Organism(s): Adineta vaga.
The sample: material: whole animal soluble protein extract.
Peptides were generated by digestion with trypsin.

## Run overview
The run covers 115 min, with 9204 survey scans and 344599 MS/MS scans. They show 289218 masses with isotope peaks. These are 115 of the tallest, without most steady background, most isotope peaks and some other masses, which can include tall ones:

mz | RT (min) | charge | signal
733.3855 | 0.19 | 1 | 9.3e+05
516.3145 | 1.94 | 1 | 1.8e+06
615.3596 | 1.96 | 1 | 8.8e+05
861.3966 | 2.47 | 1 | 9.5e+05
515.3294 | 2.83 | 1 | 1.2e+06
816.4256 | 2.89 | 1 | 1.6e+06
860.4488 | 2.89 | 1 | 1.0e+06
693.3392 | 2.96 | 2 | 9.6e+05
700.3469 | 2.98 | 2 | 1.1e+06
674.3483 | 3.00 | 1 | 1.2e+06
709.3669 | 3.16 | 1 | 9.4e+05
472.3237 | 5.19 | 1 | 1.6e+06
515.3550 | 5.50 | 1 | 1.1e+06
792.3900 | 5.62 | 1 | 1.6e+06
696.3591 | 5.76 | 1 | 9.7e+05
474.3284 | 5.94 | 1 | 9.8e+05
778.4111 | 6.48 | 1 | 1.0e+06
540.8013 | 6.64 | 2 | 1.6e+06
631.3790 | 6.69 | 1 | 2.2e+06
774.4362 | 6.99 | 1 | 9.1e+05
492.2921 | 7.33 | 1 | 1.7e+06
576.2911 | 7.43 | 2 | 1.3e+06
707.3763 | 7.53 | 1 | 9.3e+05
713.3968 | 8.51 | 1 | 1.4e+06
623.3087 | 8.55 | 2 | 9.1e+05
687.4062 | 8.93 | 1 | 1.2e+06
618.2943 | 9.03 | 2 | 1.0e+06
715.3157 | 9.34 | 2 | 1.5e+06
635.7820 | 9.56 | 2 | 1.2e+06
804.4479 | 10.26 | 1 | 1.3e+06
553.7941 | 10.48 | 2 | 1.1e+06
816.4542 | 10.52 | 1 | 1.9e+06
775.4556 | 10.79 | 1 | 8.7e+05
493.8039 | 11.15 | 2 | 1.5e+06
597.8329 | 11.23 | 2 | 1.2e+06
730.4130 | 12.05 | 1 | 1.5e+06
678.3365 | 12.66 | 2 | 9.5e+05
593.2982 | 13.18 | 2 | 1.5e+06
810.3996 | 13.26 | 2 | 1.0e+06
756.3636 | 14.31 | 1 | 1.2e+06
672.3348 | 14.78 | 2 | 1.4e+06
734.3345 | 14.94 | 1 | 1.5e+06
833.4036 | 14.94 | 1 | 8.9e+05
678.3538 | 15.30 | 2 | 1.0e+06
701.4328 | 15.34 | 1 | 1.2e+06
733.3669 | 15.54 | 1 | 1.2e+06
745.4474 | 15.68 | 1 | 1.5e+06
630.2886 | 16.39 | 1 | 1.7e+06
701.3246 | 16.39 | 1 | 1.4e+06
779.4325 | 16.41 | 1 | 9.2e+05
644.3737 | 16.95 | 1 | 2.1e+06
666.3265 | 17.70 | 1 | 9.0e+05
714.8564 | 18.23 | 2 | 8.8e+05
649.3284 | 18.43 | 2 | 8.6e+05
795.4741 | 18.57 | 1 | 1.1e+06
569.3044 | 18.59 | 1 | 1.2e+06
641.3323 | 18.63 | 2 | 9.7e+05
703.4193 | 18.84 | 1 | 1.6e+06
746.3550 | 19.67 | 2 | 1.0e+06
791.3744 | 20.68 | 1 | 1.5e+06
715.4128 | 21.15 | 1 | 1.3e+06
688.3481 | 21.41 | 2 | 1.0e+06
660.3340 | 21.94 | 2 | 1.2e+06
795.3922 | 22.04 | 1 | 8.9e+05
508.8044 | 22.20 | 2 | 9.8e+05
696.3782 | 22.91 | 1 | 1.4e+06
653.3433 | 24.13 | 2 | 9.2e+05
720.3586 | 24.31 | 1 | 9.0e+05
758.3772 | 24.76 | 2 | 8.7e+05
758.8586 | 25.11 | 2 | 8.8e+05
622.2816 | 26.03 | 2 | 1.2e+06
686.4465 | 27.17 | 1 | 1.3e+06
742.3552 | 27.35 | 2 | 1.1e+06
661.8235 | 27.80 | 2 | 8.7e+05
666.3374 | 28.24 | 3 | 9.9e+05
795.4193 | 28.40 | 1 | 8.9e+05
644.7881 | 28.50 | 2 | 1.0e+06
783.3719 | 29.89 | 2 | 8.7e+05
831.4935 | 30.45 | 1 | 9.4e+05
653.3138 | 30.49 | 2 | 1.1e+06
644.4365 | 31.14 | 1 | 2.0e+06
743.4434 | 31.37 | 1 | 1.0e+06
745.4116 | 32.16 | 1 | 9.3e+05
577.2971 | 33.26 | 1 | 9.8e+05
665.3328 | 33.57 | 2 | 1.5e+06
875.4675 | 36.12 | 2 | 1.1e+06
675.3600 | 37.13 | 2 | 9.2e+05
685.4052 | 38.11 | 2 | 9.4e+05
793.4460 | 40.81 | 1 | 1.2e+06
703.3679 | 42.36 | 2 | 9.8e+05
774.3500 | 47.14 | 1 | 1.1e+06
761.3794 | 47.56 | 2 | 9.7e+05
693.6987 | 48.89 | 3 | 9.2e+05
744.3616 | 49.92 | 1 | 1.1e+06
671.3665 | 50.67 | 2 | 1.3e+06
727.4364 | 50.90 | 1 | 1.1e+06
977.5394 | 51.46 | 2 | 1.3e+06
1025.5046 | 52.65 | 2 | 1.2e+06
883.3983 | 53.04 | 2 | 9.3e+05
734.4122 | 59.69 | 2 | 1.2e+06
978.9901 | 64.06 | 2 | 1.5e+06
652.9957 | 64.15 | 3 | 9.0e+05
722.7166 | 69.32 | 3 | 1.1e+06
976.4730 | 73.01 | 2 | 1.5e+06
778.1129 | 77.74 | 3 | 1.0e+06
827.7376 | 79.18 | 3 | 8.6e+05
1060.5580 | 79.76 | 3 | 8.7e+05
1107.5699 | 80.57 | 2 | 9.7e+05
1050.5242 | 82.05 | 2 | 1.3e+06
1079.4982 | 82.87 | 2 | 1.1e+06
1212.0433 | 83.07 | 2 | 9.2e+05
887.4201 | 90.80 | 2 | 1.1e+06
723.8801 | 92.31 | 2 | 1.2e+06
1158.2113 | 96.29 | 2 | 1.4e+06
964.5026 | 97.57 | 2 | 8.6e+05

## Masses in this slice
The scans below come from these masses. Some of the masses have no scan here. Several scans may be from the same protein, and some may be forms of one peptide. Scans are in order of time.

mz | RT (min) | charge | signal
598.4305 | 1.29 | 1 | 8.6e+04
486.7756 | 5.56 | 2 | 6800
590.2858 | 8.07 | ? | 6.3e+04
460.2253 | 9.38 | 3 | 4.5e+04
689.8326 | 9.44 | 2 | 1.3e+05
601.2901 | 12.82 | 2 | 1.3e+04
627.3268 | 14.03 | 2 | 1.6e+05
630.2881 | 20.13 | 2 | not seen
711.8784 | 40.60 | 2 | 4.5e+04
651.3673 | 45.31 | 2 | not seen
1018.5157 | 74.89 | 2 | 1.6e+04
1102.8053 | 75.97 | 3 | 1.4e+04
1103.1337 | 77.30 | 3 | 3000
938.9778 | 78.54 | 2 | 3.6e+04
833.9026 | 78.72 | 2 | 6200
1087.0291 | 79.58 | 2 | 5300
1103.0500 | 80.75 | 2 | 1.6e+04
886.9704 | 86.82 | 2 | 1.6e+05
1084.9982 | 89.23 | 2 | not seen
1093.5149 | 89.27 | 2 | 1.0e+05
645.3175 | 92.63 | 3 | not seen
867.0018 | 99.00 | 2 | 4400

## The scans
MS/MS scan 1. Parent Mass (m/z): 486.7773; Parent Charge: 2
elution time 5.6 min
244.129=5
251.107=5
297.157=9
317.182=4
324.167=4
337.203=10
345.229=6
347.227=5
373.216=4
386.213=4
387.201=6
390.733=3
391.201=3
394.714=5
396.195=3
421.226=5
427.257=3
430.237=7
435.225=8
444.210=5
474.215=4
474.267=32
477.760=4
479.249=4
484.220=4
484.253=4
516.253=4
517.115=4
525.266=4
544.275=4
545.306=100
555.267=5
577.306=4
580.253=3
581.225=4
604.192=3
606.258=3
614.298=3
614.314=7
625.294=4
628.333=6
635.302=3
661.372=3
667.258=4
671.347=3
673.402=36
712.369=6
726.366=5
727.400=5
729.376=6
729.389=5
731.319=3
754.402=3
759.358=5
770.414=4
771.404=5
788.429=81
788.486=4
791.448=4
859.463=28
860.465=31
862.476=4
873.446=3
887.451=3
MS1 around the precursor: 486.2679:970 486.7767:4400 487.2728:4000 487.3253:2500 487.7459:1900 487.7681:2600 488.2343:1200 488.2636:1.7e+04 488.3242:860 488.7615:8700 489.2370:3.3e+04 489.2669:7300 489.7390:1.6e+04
Ion assignments:
345.23: y3 +VAR
474.27: y4 +E
545.31: y5 +A
673.40: y6 +K
337.20: y6 2+
788.43: y7 +D
394.71: y7 2+
859.46: y8 +A
430.24: y8 2+
628.33: b6
727.40: b7 +V
770.41: y7-H2O
771.40: y7-NH3
421.23: y8-H2O 2+
244.13: internal DK
444.21: internal DKAE
860.47: y8 isotope
Candidates, best first:
#1 LADKAEVAR, very high
Protein: F-BAR domain-containing protein (EDS130_LOCUS6176, A0A814ZFQ8, Adineta ricciae)

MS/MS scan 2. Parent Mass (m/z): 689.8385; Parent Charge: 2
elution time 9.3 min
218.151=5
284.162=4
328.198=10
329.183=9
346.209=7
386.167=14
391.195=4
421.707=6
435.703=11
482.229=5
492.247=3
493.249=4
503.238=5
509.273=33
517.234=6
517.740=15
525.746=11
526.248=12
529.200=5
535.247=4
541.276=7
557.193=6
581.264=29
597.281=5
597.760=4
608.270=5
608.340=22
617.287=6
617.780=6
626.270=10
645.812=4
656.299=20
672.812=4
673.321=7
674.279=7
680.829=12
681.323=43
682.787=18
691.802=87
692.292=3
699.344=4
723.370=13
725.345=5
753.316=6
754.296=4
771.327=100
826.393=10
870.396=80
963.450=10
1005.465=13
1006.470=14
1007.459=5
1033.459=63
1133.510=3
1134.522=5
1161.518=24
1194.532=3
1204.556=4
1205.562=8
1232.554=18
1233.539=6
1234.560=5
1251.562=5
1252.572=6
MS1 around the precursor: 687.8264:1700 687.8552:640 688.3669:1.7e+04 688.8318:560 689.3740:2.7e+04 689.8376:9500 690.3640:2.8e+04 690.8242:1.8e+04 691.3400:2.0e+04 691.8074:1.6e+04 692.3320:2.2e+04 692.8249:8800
Ion assignments:
218.15: y2 +AK
346.21: y3 +Q
509.27: y4 +Y
608.34: y5 +V
723.37: y6 +D
541.28: b5
656.30: b6 +D
771.33: b7 +D
386.17: b7 2+
870.40: b8 +V
435.70: b8 2+
1033.46: b9 +Y
517.23: b9 2+
1161.52: b10 +Q
581.26: b10 2+
1232.55: b11 +A
328.20: y3-H2O
329.18: y3-NH3
492.25: y4-NH3
597.28: y10-NH3 2+
753.32: b7-H2O
754.30: b7-NH3
608.27: b11-NH3 2+
1005.47: a9
1204.56: a11
680.83: p-H2O 2+
681.32: p-NH3 2+
1006.47: a9 isotope
Candidates, best first:
#1 PATRDDDVYQAK, very high
Protein: a variant or close relative of 14-3-3 protein epsilon (EDS130_LOCUS19918, A0A815H153, Adineta ricciae)

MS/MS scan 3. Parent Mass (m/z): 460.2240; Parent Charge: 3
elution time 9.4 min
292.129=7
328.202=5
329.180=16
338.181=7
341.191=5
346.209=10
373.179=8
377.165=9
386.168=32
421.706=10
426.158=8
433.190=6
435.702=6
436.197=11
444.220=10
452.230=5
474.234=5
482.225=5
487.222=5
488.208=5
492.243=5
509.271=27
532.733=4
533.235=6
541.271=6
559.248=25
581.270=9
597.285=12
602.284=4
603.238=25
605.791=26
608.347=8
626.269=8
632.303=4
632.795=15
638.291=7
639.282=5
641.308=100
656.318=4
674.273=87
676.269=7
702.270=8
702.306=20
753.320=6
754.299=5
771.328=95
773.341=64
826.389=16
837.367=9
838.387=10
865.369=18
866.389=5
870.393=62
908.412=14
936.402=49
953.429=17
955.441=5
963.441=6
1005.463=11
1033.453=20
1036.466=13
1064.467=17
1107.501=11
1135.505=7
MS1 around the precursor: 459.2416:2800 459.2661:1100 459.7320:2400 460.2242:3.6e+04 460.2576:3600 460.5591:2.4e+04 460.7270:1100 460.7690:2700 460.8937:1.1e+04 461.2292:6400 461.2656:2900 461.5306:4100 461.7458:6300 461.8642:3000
The same neutral mass as scan 2, in a different charge state and at about the same time. The peaks in common include that scan's b7 2+, b8, b8 2+, b9, b10 2+, y3, y4 and y5.
Ion assignments:
346.21: y3 +QAK
509.27: y4 +Y
608.35: y5 +V
838.39: y7 +DD
953.43: y8 +D
605.79: y10 2+ +TR
641.31: y11 2+ +A
541.27: b5
771.33: b7 +DD
386.17: b7 2+
870.39: b8 +V
435.70: b8 2+
1033.45: b9 +Y
581.27: b10 2+ +Q
329.18: y3-NH3
492.24: y4-NH3
936.40: y8-NH3
597.29: y10-NH3 2+
632.30: y11-H2O 2+
632.80: y11-NH3 2+
638.29: b6-H2O
639.28: b6-NH3
753.32: b7-H2O
754.30: b7-NH3
377.17: b7-H2O 2+
1005.46: a9
292.13: internal YQ
444.22: internal ATRD
488.21: internal TRDD
Candidates, best first:
#1 PATRDDDVYQAK, very high
Protein: a variant or close relative of 14-3-3 protein epsilon (EDS130_LOCUS19918, A0A815H153, Adineta ricciae)

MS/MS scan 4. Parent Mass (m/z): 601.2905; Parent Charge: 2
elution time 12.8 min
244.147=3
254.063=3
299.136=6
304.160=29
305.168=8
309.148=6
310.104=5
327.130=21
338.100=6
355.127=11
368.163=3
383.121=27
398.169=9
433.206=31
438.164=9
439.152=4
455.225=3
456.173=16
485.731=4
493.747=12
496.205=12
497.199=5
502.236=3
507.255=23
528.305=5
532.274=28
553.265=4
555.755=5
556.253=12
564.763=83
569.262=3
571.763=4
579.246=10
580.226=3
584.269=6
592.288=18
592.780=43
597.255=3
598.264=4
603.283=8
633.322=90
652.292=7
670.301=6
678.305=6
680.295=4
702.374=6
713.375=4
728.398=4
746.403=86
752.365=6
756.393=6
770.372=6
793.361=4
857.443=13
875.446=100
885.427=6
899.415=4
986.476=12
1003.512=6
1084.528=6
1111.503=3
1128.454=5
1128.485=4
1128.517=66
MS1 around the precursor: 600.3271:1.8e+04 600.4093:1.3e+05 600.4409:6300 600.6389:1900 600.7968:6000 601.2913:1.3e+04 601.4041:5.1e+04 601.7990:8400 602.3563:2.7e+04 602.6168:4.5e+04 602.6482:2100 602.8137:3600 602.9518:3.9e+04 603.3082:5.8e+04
Ion assignments:
304.16: y2 +ER
433.21: y3 +E
532.27: y4 +V
633.32: y5 +T
746.40: y6 +L
875.45: y7 +E
1003.51: y8 +Q
327.13: b3 +T(-h2o)DQ
456.17: b4 +E
569.26: b5 +L
670.30: b6 +T
728.40: y6-H2O
857.44: y7-H2O
986.48: y8-NH3
493.75: y8-NH3 2+
310.10: b3-NH3
438.16: b4-H2O
439.15: b4-NH3
652.29: b6-H2O
299.14: a3
592.29: p-H2O 2+
592.78: p-NH3 2+
Candidates, best first:
#1 T(-h2o)DQELTVEER, low
#2 TD(-h2o)QELTVEER, very low
Protein: a variant or close relative of 14-3-3 protein epsilon (EDS130_LOCUS19918, A0A815H153, Adineta ricciae)

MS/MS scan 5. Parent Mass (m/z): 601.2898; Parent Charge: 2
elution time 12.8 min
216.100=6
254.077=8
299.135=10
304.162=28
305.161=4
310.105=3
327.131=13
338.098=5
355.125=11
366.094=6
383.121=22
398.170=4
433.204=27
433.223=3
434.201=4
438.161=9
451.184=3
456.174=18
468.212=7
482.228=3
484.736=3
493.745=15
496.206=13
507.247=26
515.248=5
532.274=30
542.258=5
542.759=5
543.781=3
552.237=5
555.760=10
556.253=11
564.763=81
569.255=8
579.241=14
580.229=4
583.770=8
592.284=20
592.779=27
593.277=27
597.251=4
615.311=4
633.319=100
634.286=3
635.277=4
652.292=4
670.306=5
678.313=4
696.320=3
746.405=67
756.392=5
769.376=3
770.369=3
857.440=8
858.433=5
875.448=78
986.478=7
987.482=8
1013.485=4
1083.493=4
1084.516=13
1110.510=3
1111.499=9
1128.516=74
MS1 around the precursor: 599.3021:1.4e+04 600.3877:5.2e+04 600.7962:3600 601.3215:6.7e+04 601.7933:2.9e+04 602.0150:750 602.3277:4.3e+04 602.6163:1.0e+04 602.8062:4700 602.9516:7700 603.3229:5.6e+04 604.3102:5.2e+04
Ion assignments:
304.16: y2 +ER
433.20: y3 +E
532.27: y4 +V
633.32: y5 +T
746.41: y6 +L
875.45: y7 +E
327.13: b3 +TD(-h2o)Q
456.17: b4 +E
569.26: b5 +L
670.31: b6 +T
769.38: b7 +V
515.25: y4-NH3
615.31: y5-H2O
857.44: y7-H2O
986.48: y8-NH3
493.75: y8-NH3 2+
1083.49: y9-NH3
542.26: y9-NH3 2+
310.11: b3-NH3
438.16: b4-H2O
552.24: b5-NH3
652.29: b6-H2O
299.14: a3
592.28: p-H2O 2+
592.78: p-NH3 2+
355.13: internal D(-h2o)QE
468.21: internal D(-h2o)QEL
542.76: y9-NH3 2+ isotope
593.28: p-NH3 2+ isotope
987.48: y8-NH3 isotope
Candidates, best first:
#1 TD(-h2o)QELTVEER, moderate
#2 T(-h2o)DQELTVEER, very low
Protein: a variant or close relative of 14-3-3 protein epsilon (EDS130_LOCUS19918, A0A815H153, Adineta ricciae)

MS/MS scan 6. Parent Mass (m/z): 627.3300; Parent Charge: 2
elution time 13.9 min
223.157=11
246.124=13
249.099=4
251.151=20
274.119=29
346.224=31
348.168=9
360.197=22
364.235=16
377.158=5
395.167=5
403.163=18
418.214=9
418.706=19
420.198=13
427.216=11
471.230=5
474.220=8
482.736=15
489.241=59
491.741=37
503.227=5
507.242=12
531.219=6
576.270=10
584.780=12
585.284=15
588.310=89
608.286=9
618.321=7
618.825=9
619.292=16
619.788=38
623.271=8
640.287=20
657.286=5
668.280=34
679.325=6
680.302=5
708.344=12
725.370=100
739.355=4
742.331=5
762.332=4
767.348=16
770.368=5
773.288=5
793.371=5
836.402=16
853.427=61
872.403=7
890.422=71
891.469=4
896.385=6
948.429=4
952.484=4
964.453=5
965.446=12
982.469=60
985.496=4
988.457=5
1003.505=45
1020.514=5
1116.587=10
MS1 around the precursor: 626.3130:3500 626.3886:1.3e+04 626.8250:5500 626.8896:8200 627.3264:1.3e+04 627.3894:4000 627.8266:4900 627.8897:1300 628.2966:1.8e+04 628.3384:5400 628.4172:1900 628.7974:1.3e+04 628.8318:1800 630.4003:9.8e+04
Ion assignments:
507.24: y5
608.29: y6 +T
679.33: y7 +A
793.37: y8 +N
890.42: y9 +P
1003.51: y10 +I
1116.59: y11 +L
251.15: b2 +HL
364.24: b3 +I
891.47: b9
1020.51: b10 +E
985.50: y10-H2O
346.22: b3-H2O
223.16: a2
618.32: p-H2O 2+
618.83: p-H2O 2+ isotope
Candidates, best first:
#1 HLIPNATSGESK, very high
Protein: a variant or close relative of 14-3-3 protein epsilon (EDS130_LOCUS19918, A0A815H153, Adineta ricciae)
Looks chimeric with: SWEQHVEGQR, charge 2, m/z 628.30; its peaks: b2 274.12, y3 360.20, b3 403.16, y4 489.24, b4 531.22, y5 588.31, b5 668.28, y6 725.37, b6 767.35, y7 853.43, b7 896.39, y8 982.47

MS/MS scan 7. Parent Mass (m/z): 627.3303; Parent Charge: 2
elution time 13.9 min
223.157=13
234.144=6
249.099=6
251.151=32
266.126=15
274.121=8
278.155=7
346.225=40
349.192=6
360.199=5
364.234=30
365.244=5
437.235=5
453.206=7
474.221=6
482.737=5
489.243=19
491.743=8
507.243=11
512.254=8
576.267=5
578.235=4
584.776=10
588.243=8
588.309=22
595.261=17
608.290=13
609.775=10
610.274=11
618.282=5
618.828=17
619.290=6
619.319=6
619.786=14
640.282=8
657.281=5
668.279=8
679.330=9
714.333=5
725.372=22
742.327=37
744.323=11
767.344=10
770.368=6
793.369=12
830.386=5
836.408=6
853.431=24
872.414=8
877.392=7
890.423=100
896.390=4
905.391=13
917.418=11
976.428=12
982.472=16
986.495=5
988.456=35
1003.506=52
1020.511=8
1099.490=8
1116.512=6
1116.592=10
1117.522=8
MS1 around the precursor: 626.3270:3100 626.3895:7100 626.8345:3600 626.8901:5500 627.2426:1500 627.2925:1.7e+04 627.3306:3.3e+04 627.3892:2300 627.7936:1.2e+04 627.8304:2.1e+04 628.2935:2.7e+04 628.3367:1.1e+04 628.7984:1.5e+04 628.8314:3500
The same precursor as scan 6 and at about the same time. Shared peaks include that scan's b10, y5, y6, y7, y8, y9, y10 and y11.
Ion assignments:
234.14: y2 +SK
507.24: y5 +SGE
608.29: y6 +T
679.33: y7 +A
793.37: y8 +N
890.42: y9 +P
1003.51: y10 +I
1116.59: y11 +L
251.15: b2 +HL
364.23: b3 +I
1020.51: b10
872.41: y9-H2O
346.23: b3-H2O
437.24: b9-H2O 2+
223.16: a2
Candidates, best first:
#1 HLIPNATSGESK, very high
Protein: a variant or close relative of 14-3-3 protein epsilon (EDS130_LOCUS19918, A0A815H153, Adineta ricciae)
Looks chimeric with: HQASGNFYAMK, charge 2, m/z 627.29; its peaks: b2 266.13, y2 278.16, y3 349.19, y4 512.25, b6 595.26, b7 742.33, y7 830.39, b8 905.39, y8 917.42, b9 976.43, y9 988.46, y10 1116.51

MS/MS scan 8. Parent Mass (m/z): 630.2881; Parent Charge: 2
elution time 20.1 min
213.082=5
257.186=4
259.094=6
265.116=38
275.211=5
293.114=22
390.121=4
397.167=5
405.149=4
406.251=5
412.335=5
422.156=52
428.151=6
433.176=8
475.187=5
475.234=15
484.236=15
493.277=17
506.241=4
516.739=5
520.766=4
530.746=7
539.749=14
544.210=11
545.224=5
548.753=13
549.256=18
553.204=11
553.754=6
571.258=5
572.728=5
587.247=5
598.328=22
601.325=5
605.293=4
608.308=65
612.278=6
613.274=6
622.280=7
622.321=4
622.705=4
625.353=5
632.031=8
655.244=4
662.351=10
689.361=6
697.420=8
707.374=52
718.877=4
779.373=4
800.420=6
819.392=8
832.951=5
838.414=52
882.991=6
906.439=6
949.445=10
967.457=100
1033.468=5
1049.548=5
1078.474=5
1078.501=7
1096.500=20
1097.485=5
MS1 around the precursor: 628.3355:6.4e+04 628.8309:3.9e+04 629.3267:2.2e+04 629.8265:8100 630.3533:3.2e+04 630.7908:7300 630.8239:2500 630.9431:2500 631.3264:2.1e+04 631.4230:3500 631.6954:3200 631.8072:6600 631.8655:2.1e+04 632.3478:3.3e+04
Ion assignments:
275.21: y2 +KK
406.25: y3 +M
493.28: y4 +S
608.31: y5 +D
707.37: y6 +V
838.41: y7 +M
967.46: y8 +E
484.24: y8 2+
1096.50: y9 +E
548.75: y9 2+
293.11: b2 +YE
422.16: b3 +E
553.20: b4 +M
689.36: y6-H2O
949.45: y8-H2O
475.23: y8-H2O 2+
1078.50: y9-H2O
539.75: y9-H2O 2+
265.12: a2
259.09: internal EE
433.18: internal MVDS
475.19: internal EMVD
Candidates, best first:
#1 YEEMVDSMKK, very high
Protein: a variant or close relative of 14-3-3 protein epsilon (EDS130_LOCUS19918, A0A815H153, Adineta ricciae)

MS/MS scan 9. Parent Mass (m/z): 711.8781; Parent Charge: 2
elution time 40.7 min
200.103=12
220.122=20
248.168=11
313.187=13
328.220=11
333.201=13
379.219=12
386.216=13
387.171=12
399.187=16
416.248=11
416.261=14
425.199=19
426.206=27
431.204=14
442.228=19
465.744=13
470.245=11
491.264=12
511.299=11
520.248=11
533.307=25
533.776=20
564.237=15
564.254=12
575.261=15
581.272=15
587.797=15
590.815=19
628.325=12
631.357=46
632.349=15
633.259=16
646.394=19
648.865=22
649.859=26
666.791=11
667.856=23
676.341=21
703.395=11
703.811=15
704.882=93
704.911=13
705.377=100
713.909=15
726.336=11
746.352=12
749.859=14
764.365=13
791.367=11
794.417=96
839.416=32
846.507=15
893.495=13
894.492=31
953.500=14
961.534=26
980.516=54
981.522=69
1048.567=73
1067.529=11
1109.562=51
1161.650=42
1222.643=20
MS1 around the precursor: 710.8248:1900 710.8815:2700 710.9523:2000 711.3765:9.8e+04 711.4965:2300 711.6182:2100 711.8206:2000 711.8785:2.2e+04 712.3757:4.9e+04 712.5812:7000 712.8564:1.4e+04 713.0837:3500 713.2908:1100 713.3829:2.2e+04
Ion assignments:
416.26: y3 +QLR
631.36: y5 +TN
794.42: y6 +Y
980.52: y8 +SV
1109.56: y9 +E
1222.64: y10 +L
200.10: b2 +AQ
313.19: b3 +L
442.23: b4 +E
628.33: b6 +SV
425.20: b4-NH3
981.52: y8 isotope
Candidates, best first:
#1 AQLESVYTNQLR picked at isotope +1, very high
Protein: F-BAR domain-containing protein (EDS130_LOCUS6176, A0A814ZFQ8, Adineta ricciae)

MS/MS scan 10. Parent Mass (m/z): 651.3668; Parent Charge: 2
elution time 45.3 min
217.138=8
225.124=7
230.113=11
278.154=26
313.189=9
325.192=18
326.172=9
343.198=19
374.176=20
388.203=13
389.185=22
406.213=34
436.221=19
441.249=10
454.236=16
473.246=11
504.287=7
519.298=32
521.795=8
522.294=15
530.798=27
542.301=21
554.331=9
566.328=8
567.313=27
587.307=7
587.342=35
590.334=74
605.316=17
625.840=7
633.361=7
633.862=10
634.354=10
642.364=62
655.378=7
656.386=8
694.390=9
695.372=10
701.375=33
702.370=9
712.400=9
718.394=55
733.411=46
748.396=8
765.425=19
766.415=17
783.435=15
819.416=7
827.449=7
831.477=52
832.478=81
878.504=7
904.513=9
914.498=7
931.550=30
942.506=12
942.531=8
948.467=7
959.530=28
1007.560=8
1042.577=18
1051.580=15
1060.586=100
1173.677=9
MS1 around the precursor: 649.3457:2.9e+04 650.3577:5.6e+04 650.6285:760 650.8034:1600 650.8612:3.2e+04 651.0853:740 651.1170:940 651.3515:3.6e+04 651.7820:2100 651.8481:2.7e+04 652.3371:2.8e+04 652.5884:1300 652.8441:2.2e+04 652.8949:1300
Ion assignments:
278.15: y2 +MK
406.21: y3 +Q
519.30: y4 +I
590.33: y5 +A
718.39: y6 +Q
831.48: y7 +L
959.53: y8 +Q
1060.59: y9 +T
530.80: y9 2+
1173.68: y10 +L
587.34: y10 2+
343.20: b3 +QLT
712.40: b6 +QLQ
783.44: b7 +A
388.20: y3-H2O
389.19: y3-NH3
942.51: y8-NH3
1042.58: y9-H2O
521.80: y9-H2O 2+
225.12: b2-NH3
325.19: b3-H2O
326.17: b3-NH3
454.24: b4-NH3
566.33: b5-H2O
567.31: b5-NH3
694.39: b6-H2O
695.37: b6-NH3
765.43: b7-H2O
766.42: b7-NH3
878.50: b8-H2O
1007.56: b9-NH3
642.36: p-H2O 2+
230.11: internal TQ
313.19: internal LQA
441.25: internal QLQA
Candidates, best first:
#1 QLTQLQAIQMK, very high
Protein: Short-chain specific acyl-CoA dehydrogenase, mitochondrial (XAT740_LOCUS6145, A0A813WYW7, Adineta ricciae)

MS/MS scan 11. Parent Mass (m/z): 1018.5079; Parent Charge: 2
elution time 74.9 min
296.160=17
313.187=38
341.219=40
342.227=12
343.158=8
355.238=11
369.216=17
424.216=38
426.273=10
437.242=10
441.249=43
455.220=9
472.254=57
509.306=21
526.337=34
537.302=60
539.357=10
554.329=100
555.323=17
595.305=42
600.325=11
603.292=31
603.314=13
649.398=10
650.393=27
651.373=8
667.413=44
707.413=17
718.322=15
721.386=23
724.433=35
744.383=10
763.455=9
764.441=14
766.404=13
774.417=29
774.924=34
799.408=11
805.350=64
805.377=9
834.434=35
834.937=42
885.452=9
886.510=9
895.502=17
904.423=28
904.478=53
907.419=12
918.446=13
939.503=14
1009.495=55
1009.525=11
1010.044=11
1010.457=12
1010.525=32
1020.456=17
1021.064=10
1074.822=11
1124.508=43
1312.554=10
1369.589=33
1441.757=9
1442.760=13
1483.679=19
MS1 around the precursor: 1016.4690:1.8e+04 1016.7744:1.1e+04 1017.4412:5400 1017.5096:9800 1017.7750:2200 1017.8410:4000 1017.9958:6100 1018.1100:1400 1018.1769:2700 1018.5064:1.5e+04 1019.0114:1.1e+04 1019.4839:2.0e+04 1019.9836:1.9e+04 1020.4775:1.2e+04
Ion assignments:
472.25: y4
603.29: y5 +M
718.32: y6 +D
805.35: y7 +S
904.42: y8 +V
1124.51: y10 +GY
1312.55: y12 +GM
1369.59: y13 +G
313.19: b3 +QAI
441.25: b4 +Q
554.33: b5 +I
667.41: b6 +L
724.43: b7 +G
455.22: y4-NH3
296.16: b3-NH3
424.22: b4-NH3
537.30: b5-NH3
649.40: b6-H2O
650.39: b6-NH3
707.41: b7-NH3
763.46: b8-H2O
764.44: b8-NH3
526.34: a5
1009.50: p-H2O 2+
341.22: internal ILGG
426.27: internal AIQI
Candidates, best first:
#1 QAIQILGGMGYVSDMPAER, very high
Protein: Short-chain specific acyl-CoA dehydrogenase, mitochondrial (XAT740_LOCUS6145, A0A813WYW7, Adineta ricciae)

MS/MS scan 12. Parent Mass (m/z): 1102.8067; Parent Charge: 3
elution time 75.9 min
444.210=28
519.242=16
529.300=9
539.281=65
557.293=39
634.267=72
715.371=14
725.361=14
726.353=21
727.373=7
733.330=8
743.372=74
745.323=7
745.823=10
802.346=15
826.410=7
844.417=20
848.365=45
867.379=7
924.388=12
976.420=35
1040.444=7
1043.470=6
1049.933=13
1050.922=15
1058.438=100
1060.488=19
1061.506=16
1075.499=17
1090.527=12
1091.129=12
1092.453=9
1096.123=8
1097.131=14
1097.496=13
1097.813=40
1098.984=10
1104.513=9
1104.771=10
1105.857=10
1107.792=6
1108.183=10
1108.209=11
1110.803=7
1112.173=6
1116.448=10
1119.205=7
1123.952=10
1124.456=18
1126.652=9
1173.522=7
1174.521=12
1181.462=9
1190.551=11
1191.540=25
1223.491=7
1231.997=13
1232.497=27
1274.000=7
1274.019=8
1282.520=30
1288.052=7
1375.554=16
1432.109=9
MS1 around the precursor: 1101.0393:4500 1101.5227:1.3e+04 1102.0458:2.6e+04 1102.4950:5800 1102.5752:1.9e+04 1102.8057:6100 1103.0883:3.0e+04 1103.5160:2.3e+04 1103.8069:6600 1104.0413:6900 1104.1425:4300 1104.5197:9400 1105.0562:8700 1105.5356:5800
Ion assignments:
519.24: y4
634.27: y5 +D
733.33: y6 +V
848.37: y7 +D
976.42: y8 +Q
1075.50: y9 +V
745.32: y13 2+
802.35: y14 2+ +N
1058.44: y19 2+
1123.95: y20 2+ +M
1181.46: y21 2+ +D
1232.00: y22 2+ +T
1282.52: y23 2+ +T
1375.55: y24 2+ +W
1432.11: y25 2+ +L
444.21: b4
557.29: b5 +L
743.37: b6 +W
844.42: b7 +T
1060.49: b9 +TD
1191.54: b10 +M
1049.93: y19-NH3 2+
1223.49: y22-NH3 2+
1274.00: y23-NH3 2+
539.28: b5-H2O
725.36: b6-H2O
726.35: b6-NH3
826.41: b7-H2O
1043.47: b9-NH3
1173.52: b10-H2O
1174.52: b10-NH3
529.30: a5
1097.13: p-NH3 3+
745.82: y13 2+ isotope
1124.46: y20 2+ isotope
1232.50: y22 2+ isotope
Candidates, best first:
#1 DNLTLWTTDMPGDNENANNDVQDVDDEQK, very high
Protein: a variant or close relative of 14-3-3 protein epsilon (EDS130_LOCUS19918, A0A815H153, Adineta ricciae)

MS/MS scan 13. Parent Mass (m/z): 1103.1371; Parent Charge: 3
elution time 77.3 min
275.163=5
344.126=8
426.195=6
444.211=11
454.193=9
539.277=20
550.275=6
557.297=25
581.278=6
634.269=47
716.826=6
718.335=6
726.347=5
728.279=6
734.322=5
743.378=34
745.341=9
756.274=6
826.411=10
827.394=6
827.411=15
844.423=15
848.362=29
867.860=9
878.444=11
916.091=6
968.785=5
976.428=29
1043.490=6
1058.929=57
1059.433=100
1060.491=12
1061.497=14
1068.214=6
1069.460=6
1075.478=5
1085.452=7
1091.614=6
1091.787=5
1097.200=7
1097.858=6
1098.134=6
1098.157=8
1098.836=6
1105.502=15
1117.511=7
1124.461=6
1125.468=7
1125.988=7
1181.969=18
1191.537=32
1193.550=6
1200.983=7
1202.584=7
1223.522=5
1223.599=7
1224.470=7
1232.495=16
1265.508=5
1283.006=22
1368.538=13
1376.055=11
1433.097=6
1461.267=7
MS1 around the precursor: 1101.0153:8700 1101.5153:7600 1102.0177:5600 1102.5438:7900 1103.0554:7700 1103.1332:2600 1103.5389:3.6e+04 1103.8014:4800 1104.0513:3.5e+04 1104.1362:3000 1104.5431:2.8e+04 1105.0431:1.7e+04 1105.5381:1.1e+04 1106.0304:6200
Ion assignments:
634.27: y5
848.36: y7 +DV
976.43: y8 +Q
1075.48: y9 +V
1058.93: y19 2+
1124.46: y20 2+ +M
1181.97: y21 2+ +D
1232.50: y22 2+ +T
1283.01: y23 2+ +T
1376.06: y24 2+ +W
444.21: b4
557.30: b5 +L
743.38: b6 +W
844.42: b7 +T
1060.49: b9 +TD
1191.54: b10 +M
426.20: b4-H2O
539.28: b5-H2O
726.35: b6-NH3
826.41: b7-H2O
827.39: b7-NH3
344.13: internal DMP
1059.43: y19 2+ isotope
1061.50: b9 isotope
Candidates, best first:
#1 DNLTLWTTDMPGDNEN(deam)ANNDVQDVDDEQK, very low
#2 DNLTLWTTDMPGDNENAN(deam)NDVQDVDDEQK, very low
#3 DNLTLWTTDMPGDN(deam)ENANNDVQDVDDEQK, very low
#4 DNLTLWTTDMPGDNENANN(deam)DVQDVDDEQK, very low
Protein: a variant or close relative of 14-3-3 protein epsilon (EDS130_LOCUS19918, A0A815H153, Adineta ricciae)

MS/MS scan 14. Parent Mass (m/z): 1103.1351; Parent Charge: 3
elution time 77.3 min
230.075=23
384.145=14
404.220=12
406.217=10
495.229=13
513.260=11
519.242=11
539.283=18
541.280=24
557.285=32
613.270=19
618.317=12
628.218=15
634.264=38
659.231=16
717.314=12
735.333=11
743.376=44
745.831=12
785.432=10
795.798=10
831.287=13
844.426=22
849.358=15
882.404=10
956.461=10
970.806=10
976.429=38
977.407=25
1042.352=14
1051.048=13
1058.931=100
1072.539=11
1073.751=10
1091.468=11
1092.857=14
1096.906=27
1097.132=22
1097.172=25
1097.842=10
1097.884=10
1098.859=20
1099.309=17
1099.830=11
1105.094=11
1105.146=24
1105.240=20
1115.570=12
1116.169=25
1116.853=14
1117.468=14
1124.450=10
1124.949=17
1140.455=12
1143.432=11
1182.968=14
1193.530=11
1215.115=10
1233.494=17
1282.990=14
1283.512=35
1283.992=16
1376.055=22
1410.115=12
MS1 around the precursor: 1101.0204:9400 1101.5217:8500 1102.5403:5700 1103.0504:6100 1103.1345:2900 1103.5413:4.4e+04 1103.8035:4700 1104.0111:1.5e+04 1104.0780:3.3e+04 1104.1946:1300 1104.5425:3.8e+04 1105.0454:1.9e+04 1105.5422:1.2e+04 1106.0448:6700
Ion assignments:
404.22: y3 +EQK
519.24: y4 +D
634.26: y5 +D
976.43: y8 +QDV
1058.93: y19 2+
1124.45: y20 2+ +M
1282.99: y23 2+ +TTD
1376.06: y24 2+ +W
230.08: b2 +DN
557.29: b5 +LTL
743.38: b6 +W
844.43: b7 +T
539.28: b5-H2O
1097.13: p-H2O 3+
628.22: internal PGDNEN(deam)
1124.95: y20 2+ isotope
Candidates, best first:
#1 DNLTLWTTDMPGDNEN(deam)ANNDVQDVDDEQK, very low
#2 DNLTLWTTDMPGDNENANN(deam)DVQDVDDEQK, very low
#3 DNLTLWTTDMPGDNENAN(deam)NDVQDVDDEQK, very low
#4 DNLTLWTTDMPGDN(deam)ENANNDVQDVDDEQK, very low
Protein: a variant or close relative of 14-3-3 protein epsilon (EDS130_LOCUS19918, A0A815H153, Adineta ricciae), if the peptide is right

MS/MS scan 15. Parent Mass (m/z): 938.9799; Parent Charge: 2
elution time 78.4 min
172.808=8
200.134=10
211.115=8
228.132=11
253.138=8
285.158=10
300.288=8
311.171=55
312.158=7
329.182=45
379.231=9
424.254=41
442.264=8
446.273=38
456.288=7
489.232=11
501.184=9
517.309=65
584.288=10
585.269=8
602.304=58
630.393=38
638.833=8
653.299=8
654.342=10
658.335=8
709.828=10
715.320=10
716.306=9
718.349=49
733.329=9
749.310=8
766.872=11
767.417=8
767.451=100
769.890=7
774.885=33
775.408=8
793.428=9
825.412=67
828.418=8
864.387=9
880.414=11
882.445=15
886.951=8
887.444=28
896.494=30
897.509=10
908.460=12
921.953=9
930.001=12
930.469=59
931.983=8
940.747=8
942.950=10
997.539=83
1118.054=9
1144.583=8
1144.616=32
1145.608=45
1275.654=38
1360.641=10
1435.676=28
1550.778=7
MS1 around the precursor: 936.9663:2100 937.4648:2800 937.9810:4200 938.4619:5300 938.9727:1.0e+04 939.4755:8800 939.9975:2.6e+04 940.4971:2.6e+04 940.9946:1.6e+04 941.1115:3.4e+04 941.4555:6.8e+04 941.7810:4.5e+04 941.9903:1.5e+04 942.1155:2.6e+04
Ion assignments:
446.27: y4
517.31: y5 +A
630.39: y6 +L
767.45: y7 +H
896.49: y8 +E
997.54: y9 +T
1144.62: y10 +F
1275.65: y11 +M
1435.68: y12 +C(cam)
718.35: y12 2+
774.89: y13 2+ +I
825.41: y14 2+ +T
228.13: b2 +NL
329.18: b3 +T
442.26: b4 +I
602.30: b5 +C(cam)
733.33: b6 +M
880.41: b7 +F
1360.64: b11
766.87: b13 2+ +AT
709.83: y12-NH3 2+
311.17: b3-H2O
312.16: b3-NH3
424.25: b4-H2O
584.29: b5-H2O
585.27: b5-NH3
715.32: b6-H2O
716.31: b6-NH3
930.47: p-NH3 2+
Candidates, best first:
#1 NLTIC(cam)MFTEHLATLGR, very high
Protein: Short-chain specific acyl-CoA dehydrogenase, mitochondrial (XAT740_LOCUS6145, A0A813WYW7, Adineta ricciae)

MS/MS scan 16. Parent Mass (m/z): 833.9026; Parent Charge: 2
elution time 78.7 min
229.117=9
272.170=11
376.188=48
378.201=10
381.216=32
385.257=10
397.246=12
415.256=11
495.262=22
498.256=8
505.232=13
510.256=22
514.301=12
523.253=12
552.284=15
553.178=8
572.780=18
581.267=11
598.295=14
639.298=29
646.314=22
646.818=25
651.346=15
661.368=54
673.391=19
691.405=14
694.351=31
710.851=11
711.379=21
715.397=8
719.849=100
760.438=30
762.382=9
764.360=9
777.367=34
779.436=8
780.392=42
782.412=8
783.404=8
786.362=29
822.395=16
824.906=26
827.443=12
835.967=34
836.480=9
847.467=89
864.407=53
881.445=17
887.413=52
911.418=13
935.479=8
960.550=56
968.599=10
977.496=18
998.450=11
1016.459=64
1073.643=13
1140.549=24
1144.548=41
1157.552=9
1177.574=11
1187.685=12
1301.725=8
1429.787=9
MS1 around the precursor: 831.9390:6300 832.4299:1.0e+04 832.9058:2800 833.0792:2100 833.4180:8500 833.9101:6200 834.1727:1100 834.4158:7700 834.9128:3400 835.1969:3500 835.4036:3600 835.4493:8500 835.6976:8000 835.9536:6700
Ion assignments:
381.22: y3 +FSK
510.26: y4 +E
639.30: y5 +E
786.36: y6 +F
887.41: y7 +T
1016.46: y8 +E
1144.55: y9 +K
572.78: y9 2+
646.31: y10 2+ +F
719.85: y11 2+ +F
777.37: y12 2+ +D
229.12: b2 +LD
376.19: b3 +F
523.25: b4 +F
651.35: b5 +K
780.39: b6 +E
881.45: b7 +T
1157.55: b9 +FE
998.45: y8-H2O
710.85: y11-H2O 2+
762.38: b6-H2O
864.41: b7-NH3
495.26: a4
824.91: p-H2O 2+
552.28: internal FFKE
646.82: y10 2+ isotope
Candidates, best first:
#1 LDFFKETFEEFSK, very high
Protein: F-BAR domain-containing protein (EDS130_LOCUS6176, A0A814ZFQ8, Adineta ricciae)

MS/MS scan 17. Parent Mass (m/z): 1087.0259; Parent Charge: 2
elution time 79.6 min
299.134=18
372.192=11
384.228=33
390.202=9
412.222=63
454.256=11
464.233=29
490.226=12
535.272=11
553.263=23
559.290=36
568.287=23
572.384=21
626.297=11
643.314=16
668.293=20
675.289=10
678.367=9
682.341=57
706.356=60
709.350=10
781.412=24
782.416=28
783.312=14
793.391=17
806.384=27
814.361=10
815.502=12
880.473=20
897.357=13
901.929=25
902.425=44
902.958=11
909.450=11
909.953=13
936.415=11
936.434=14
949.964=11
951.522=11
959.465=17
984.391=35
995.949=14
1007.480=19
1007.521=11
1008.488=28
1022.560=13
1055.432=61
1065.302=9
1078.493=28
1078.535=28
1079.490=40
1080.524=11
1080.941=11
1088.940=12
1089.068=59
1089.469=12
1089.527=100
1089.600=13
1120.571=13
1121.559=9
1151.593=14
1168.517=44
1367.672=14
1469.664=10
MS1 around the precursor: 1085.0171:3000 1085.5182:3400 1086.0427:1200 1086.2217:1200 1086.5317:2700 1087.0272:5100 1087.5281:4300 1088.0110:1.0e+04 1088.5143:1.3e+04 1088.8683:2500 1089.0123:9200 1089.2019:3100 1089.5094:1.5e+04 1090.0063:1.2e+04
Ion assignments:
464.23: y4
535.27: y5 +A
682.34: y6 +F
781.41: y7 +V
880.47: y8 +V
951.52: y9 +A
1022.56: y10 +A
1151.59: y11 +E
901.93: y17 2+
949.96: y18-NH3 2+
668.29: b6-NH3
1078.54: p-NH3 2+
902.43: y17 2+ isotope
Candidates, best first:
#1 AWIT(fo)NAHEAEAAVVFATTDK, very low
Protein: Short-chain specific acyl-CoA dehydrogenase, mitochondrial (XAT740_LOCUS6145, A0A813WYW7, Adineta ricciae), if the peptide is right

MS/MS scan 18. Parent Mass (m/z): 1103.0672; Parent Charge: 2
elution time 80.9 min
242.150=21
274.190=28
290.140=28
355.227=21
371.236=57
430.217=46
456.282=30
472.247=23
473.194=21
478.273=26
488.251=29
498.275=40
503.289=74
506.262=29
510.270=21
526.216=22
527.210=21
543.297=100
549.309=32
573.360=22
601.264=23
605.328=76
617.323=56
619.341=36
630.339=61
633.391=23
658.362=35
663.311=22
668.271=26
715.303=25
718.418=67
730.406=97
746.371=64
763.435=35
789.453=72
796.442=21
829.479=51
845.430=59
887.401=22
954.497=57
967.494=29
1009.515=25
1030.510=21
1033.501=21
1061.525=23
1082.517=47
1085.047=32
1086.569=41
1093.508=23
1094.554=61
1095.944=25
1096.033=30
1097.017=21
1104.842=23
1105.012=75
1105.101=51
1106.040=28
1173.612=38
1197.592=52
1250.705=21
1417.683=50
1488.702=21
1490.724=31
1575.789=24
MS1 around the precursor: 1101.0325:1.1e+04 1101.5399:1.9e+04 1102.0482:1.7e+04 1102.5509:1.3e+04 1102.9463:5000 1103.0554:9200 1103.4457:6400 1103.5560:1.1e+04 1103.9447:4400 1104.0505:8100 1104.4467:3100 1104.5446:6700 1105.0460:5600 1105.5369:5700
Ion assignments:
503.29: y4
746.37: y6 +QD
845.43: y7 +V
1575.79: y13
430.22: b4
543.30: b5 +I
630.34: b6 +S
371.24: y3-NH3
1009.52: y17-NH3 2+
1082.52: b10-H2O
1094.55: p-NH3 2+
Candidates, best first:
#1 LGQMISIQDNFLVQDDIQK, high
Protein: ABC1 atypical kinase-like domain-containing protein (EDS130_LOCUS7245, A0A813W4A8, Adineta ricciae)

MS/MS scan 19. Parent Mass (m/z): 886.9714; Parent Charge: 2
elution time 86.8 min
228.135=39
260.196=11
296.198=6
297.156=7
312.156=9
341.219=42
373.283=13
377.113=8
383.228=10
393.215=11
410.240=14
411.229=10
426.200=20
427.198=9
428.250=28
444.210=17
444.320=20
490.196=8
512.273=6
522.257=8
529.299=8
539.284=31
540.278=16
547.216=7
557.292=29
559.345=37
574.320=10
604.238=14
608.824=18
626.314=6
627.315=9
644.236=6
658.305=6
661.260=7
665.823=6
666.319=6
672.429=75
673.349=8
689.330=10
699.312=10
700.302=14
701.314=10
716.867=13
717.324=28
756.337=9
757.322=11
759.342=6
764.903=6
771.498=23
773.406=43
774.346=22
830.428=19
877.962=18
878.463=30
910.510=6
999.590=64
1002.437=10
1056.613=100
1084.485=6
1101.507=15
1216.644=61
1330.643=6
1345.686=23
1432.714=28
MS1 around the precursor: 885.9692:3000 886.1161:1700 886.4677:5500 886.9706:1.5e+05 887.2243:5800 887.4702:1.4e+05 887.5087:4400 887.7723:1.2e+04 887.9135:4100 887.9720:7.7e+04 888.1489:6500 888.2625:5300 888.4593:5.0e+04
Ion assignments: none
Candidates, best first: none found

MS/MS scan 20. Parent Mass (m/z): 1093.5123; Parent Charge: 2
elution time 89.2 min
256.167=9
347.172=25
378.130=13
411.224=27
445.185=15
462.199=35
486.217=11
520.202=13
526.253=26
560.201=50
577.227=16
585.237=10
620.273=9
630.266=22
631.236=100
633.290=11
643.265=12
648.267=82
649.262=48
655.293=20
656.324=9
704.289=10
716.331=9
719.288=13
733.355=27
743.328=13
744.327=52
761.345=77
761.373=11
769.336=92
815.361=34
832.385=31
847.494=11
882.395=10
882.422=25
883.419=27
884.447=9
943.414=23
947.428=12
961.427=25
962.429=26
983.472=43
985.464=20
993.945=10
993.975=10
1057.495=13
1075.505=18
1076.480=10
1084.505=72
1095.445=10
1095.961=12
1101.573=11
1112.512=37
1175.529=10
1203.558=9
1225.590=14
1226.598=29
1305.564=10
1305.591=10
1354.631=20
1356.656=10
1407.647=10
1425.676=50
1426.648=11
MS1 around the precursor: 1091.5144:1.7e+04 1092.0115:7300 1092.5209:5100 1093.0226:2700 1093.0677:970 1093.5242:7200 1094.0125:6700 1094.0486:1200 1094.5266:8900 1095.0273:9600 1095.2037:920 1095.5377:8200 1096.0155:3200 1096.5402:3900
Ion assignments:
411.22: y3 +TYK
526.25: y4 +D
655.29: y5 +E
769.34: y6 +N
882.42: y7 +L
983.47: y8 +T
1112.51: y9 +E
1225.59: y10 +L
1354.63: y11 +E
1425.68: y12 +A
347.17: b3 +QAF
462.20: b4 +D
577.23: b5 +D
648.27: b6 +A
761.35: b7 +I
832.39: b8 +A
961.43: b9 +E
1203.56: b11 +LE
761.37: y13-NH3 2+
560.20: b5-NH3
631.24: b6-NH3
744.33: b7-NH3
815.36: b8-NH3
943.41: b9-H2O
1057.50: b10-NH3
620.27: a6
733.36: a7
1084.51: p-H2O 2+
256.17: internal AIA
378.13: internal FDD
883.42: y7 isotope
962.43: b9 isotope
Candidates, best first:
#1 QAFDDAIAELETLNEDTYK, very high
Protein: a variant or close relative of 14-3-3 protein epsilon (EDS130_LOCUS19918, A0A815H153, Adineta ricciae)

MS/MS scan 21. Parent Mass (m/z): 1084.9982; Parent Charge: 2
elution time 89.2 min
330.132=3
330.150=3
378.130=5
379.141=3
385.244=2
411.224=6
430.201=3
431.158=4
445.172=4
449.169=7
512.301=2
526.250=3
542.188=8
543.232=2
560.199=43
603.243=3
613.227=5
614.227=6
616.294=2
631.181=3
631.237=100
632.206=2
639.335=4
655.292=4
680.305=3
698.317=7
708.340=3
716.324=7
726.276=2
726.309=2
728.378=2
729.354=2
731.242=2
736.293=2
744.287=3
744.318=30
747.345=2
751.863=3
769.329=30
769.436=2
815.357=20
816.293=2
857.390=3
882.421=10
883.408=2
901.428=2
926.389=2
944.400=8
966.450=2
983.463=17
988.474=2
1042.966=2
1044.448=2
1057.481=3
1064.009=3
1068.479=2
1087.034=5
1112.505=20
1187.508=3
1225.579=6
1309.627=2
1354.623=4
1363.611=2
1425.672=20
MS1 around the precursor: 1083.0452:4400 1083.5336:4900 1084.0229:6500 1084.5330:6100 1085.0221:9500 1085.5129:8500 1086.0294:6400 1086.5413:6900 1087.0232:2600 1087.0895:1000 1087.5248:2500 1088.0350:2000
Relative to scan 20, the neutral mass is about 17.03 Da lighter. The peaks in common include scan 20's y5, y6, y7, y8, y9, y10, y11 and y12. Moved by the same mass: scan 20's b3 to 330.15, b4 to 445.17, b5 to 560.20, b6 to 631.24, b7 to 744.32.
Ion assignments:
411.22: y3 +TYK
526.25: y4 +D
655.29: y5 +E
769.33: y6 +N
882.42: y7 +L
983.46: y8 +T
1112.51: y9 +E
1225.58: y10 +L
1354.62: y11 +E
1425.67: y12 +A
330.15: b3 +(pyro)-QAF
445.17: b4 +D
560.20: b5 +D
631.24: b6 +A
744.32: b7 +I
815.36: b8 +A
944.40: b9 +E
1057.48: b10 +L
966.45: y8-NH3
542.19: b5-H2O
613.23: b6-H2O
726.31: b7-H2O
926.39: b9-H2O
603.24: a6
716.32: a7
378.13: internal FDD
449.17: internal AFDD
Candidates, best first:
#1 (pyro)-QAFDDAIAELETLNEDTYK, very high
Protein: a variant or close relative of 14-3-3 protein epsilon (EDS130_LOCUS19918, A0A815H153, Adineta ricciae)

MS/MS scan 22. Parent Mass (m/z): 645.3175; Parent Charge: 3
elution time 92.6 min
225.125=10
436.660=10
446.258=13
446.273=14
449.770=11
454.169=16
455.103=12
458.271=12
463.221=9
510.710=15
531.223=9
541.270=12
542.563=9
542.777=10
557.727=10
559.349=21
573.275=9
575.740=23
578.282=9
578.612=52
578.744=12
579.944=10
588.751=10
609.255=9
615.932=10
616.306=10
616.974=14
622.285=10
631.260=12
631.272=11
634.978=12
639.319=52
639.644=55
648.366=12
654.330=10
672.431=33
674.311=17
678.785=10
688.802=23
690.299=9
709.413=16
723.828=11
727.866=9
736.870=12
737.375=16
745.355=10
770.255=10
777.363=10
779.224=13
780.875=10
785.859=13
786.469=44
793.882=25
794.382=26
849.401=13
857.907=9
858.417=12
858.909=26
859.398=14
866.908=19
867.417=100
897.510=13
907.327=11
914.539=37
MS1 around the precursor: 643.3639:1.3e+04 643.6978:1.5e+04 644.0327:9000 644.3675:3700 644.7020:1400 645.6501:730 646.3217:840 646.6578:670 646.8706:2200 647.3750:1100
Ion assignments: none
Candidates, best first: no confident match

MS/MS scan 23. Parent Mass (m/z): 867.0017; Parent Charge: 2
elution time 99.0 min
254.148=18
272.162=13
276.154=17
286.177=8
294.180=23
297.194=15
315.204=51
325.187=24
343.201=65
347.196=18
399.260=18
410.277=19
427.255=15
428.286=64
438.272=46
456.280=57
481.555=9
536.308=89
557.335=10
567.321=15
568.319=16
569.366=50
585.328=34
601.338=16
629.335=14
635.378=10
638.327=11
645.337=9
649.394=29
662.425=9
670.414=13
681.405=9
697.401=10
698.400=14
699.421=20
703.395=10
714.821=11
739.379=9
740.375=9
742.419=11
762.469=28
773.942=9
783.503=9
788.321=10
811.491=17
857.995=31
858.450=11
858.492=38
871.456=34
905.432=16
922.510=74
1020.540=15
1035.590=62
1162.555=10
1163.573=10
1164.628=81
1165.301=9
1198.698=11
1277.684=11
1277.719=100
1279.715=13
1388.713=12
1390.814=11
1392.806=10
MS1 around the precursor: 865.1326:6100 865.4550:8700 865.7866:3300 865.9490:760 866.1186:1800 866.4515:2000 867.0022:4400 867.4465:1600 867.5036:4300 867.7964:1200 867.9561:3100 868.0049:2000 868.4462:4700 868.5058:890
Ion assignments:
294.18: y2 +FK
536.31: y4 +EL
649.39: y5 +L
762.47: y6 +L
922.51: y7 +C(cam)
1035.59: y8 +L
1164.63: y9 +E
1277.72: y10 +L
1390.81: y11 +I
272.16: b3 +IGT
343.20: b4 +A
456.28: b5 +I
569.37: b6 +L
698.40: b7 +E
811.49: b8 +L
254.15: b3-H2O
325.19: b4-H2O
438.27: b5-H2O
315.20: a4
428.29: a5
670.41: a7
783.50: a8
858.00: p-H2O 2+
858.49: p-NH3 2+
286.18: internal TAI
399.26: internal TAIL
427.26: internal AILE
Candidates, best first:
#1 IGTAILELC(cam)LLELFK, very high
Protein: ABC1 atypical kinase-like domain-containing protein (EDS130_LOCUS7245, A0A813W4A8, Adineta ricciae)

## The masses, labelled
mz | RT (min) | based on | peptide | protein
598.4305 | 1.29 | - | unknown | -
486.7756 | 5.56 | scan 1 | LADKAEVAR | F-BAR domain-containing protein (A0A814ZFQ8)
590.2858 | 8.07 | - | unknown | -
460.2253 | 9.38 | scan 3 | PATRDDDVYQAK | a variant or close relative of 14-3-3 protein epsilon (A0A815H153)
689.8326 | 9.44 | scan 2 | PATRDDDVYQAK | a variant or close relative of 14-3-3 protein epsilon (A0A815H153)
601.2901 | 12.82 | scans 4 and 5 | TD(-h2o)QELTVEER (site uncertain) | a variant or close relative of 14-3-3 protein epsilon (A0A815H153)
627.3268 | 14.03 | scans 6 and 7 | HLIPNATSGESK | a variant or close relative of 14-3-3 protein epsilon (A0A815H153)
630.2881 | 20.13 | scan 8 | YEEMVDSMKK | a variant or close relative of 14-3-3 protein epsilon (A0A815H153)
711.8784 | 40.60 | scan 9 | AQLESVYTNQLR picked at isotope +1 | F-BAR domain-containing protein (A0A814ZFQ8)
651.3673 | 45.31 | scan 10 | QLTQLQAIQMK | Short-chain specific acyl-CoA dehydrogenase, mitochondrial (A0A813WYW7)
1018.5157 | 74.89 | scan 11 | QAIQILGGMGYVSDMPAER | Short-chain specific acyl-CoA dehydrogenase, mitochondrial (A0A813WYW7)
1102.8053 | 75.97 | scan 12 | DNLTLWTTDMPGDNENANNDVQDVDDEQK | a variant or close relative of 14-3-3 protein epsilon (A0A815H153)
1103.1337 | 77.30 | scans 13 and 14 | DNLTLWTTDMPGDNEN(deam)ANNDVQDVDDEQK (site uncertain) | a variant or close relative of 14-3-3 protein epsilon (A0A815H153)
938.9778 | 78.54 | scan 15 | NLTIC(cam)MFTEHLATLGR | Short-chain specific acyl-CoA dehydrogenase, mitochondrial (A0A813WYW7)
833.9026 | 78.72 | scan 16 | LDFFKETFEEFSK | F-BAR domain-containing protein (A0A814ZFQ8)
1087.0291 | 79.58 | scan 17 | AWIT(fo)NAHEAEAAVVFATTDK (only a guess) | Short-chain specific acyl-CoA dehydrogenase, mitochondrial (A0A813WYW7), if the peptide is right
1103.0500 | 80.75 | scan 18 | LGQMISIQDNFLVQDDIQK | ABC1 atypical kinase-like domain-containing protein (A0A813W4A8)
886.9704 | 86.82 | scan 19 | unknown | -
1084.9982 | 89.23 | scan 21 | (pyro)-QAFDDAIAELETLNEDTYK | a variant or close relative of 14-3-3 protein epsilon (A0A815H153)
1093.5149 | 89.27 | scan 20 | QAFDDAIAELETLNEDTYK | a variant or close relative of 14-3-3 protein epsilon (A0A815H153)
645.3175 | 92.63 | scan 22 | unknown | -
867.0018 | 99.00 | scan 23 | IGTAILELC(cam)LLELFK | ABC1 atypical kinase-like domain-containing protein (A0A813W4A8)

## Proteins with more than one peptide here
- Scans 1, 9 and 16: 3 peptides of F-BAR domain-containing protein (EDS130_LOCUS6176, A0A814ZFQ8, Adineta ricciae). These scans cover residues 73-84, 207-215 and 258-270 of its 325 residues.
- Scans 2, 3, 4, 5, 6, 7, 8, 12, 13, 20 and 21: 6 peptides of 14-3-3 protein epsilon (EDS130_LOCUS19918, A0A815H153, Adineta ricciae) or of its close relatives. Scan 14 may belong here too.
- Scans 10, 11 and 15: 3 peptides of Short-chain specific acyl-CoA dehydrogenase, mitochondrial (XAT740_LOCUS6145, A0A813WYW7, Adineta ricciae). These scans cover residues 1015-1030, 1412-1422 and 1471-1489 of its 1524 residues. Scan 17 may belong here too.
- Scans 18 and 23: 2 peptides of ABC1 atypical kinase-like domain-containing protein (EDS130_LOCUS7245, A0A813W4A8, Adineta ricciae). These scans cover residues 325-343 and 516-530 of its 692 residues.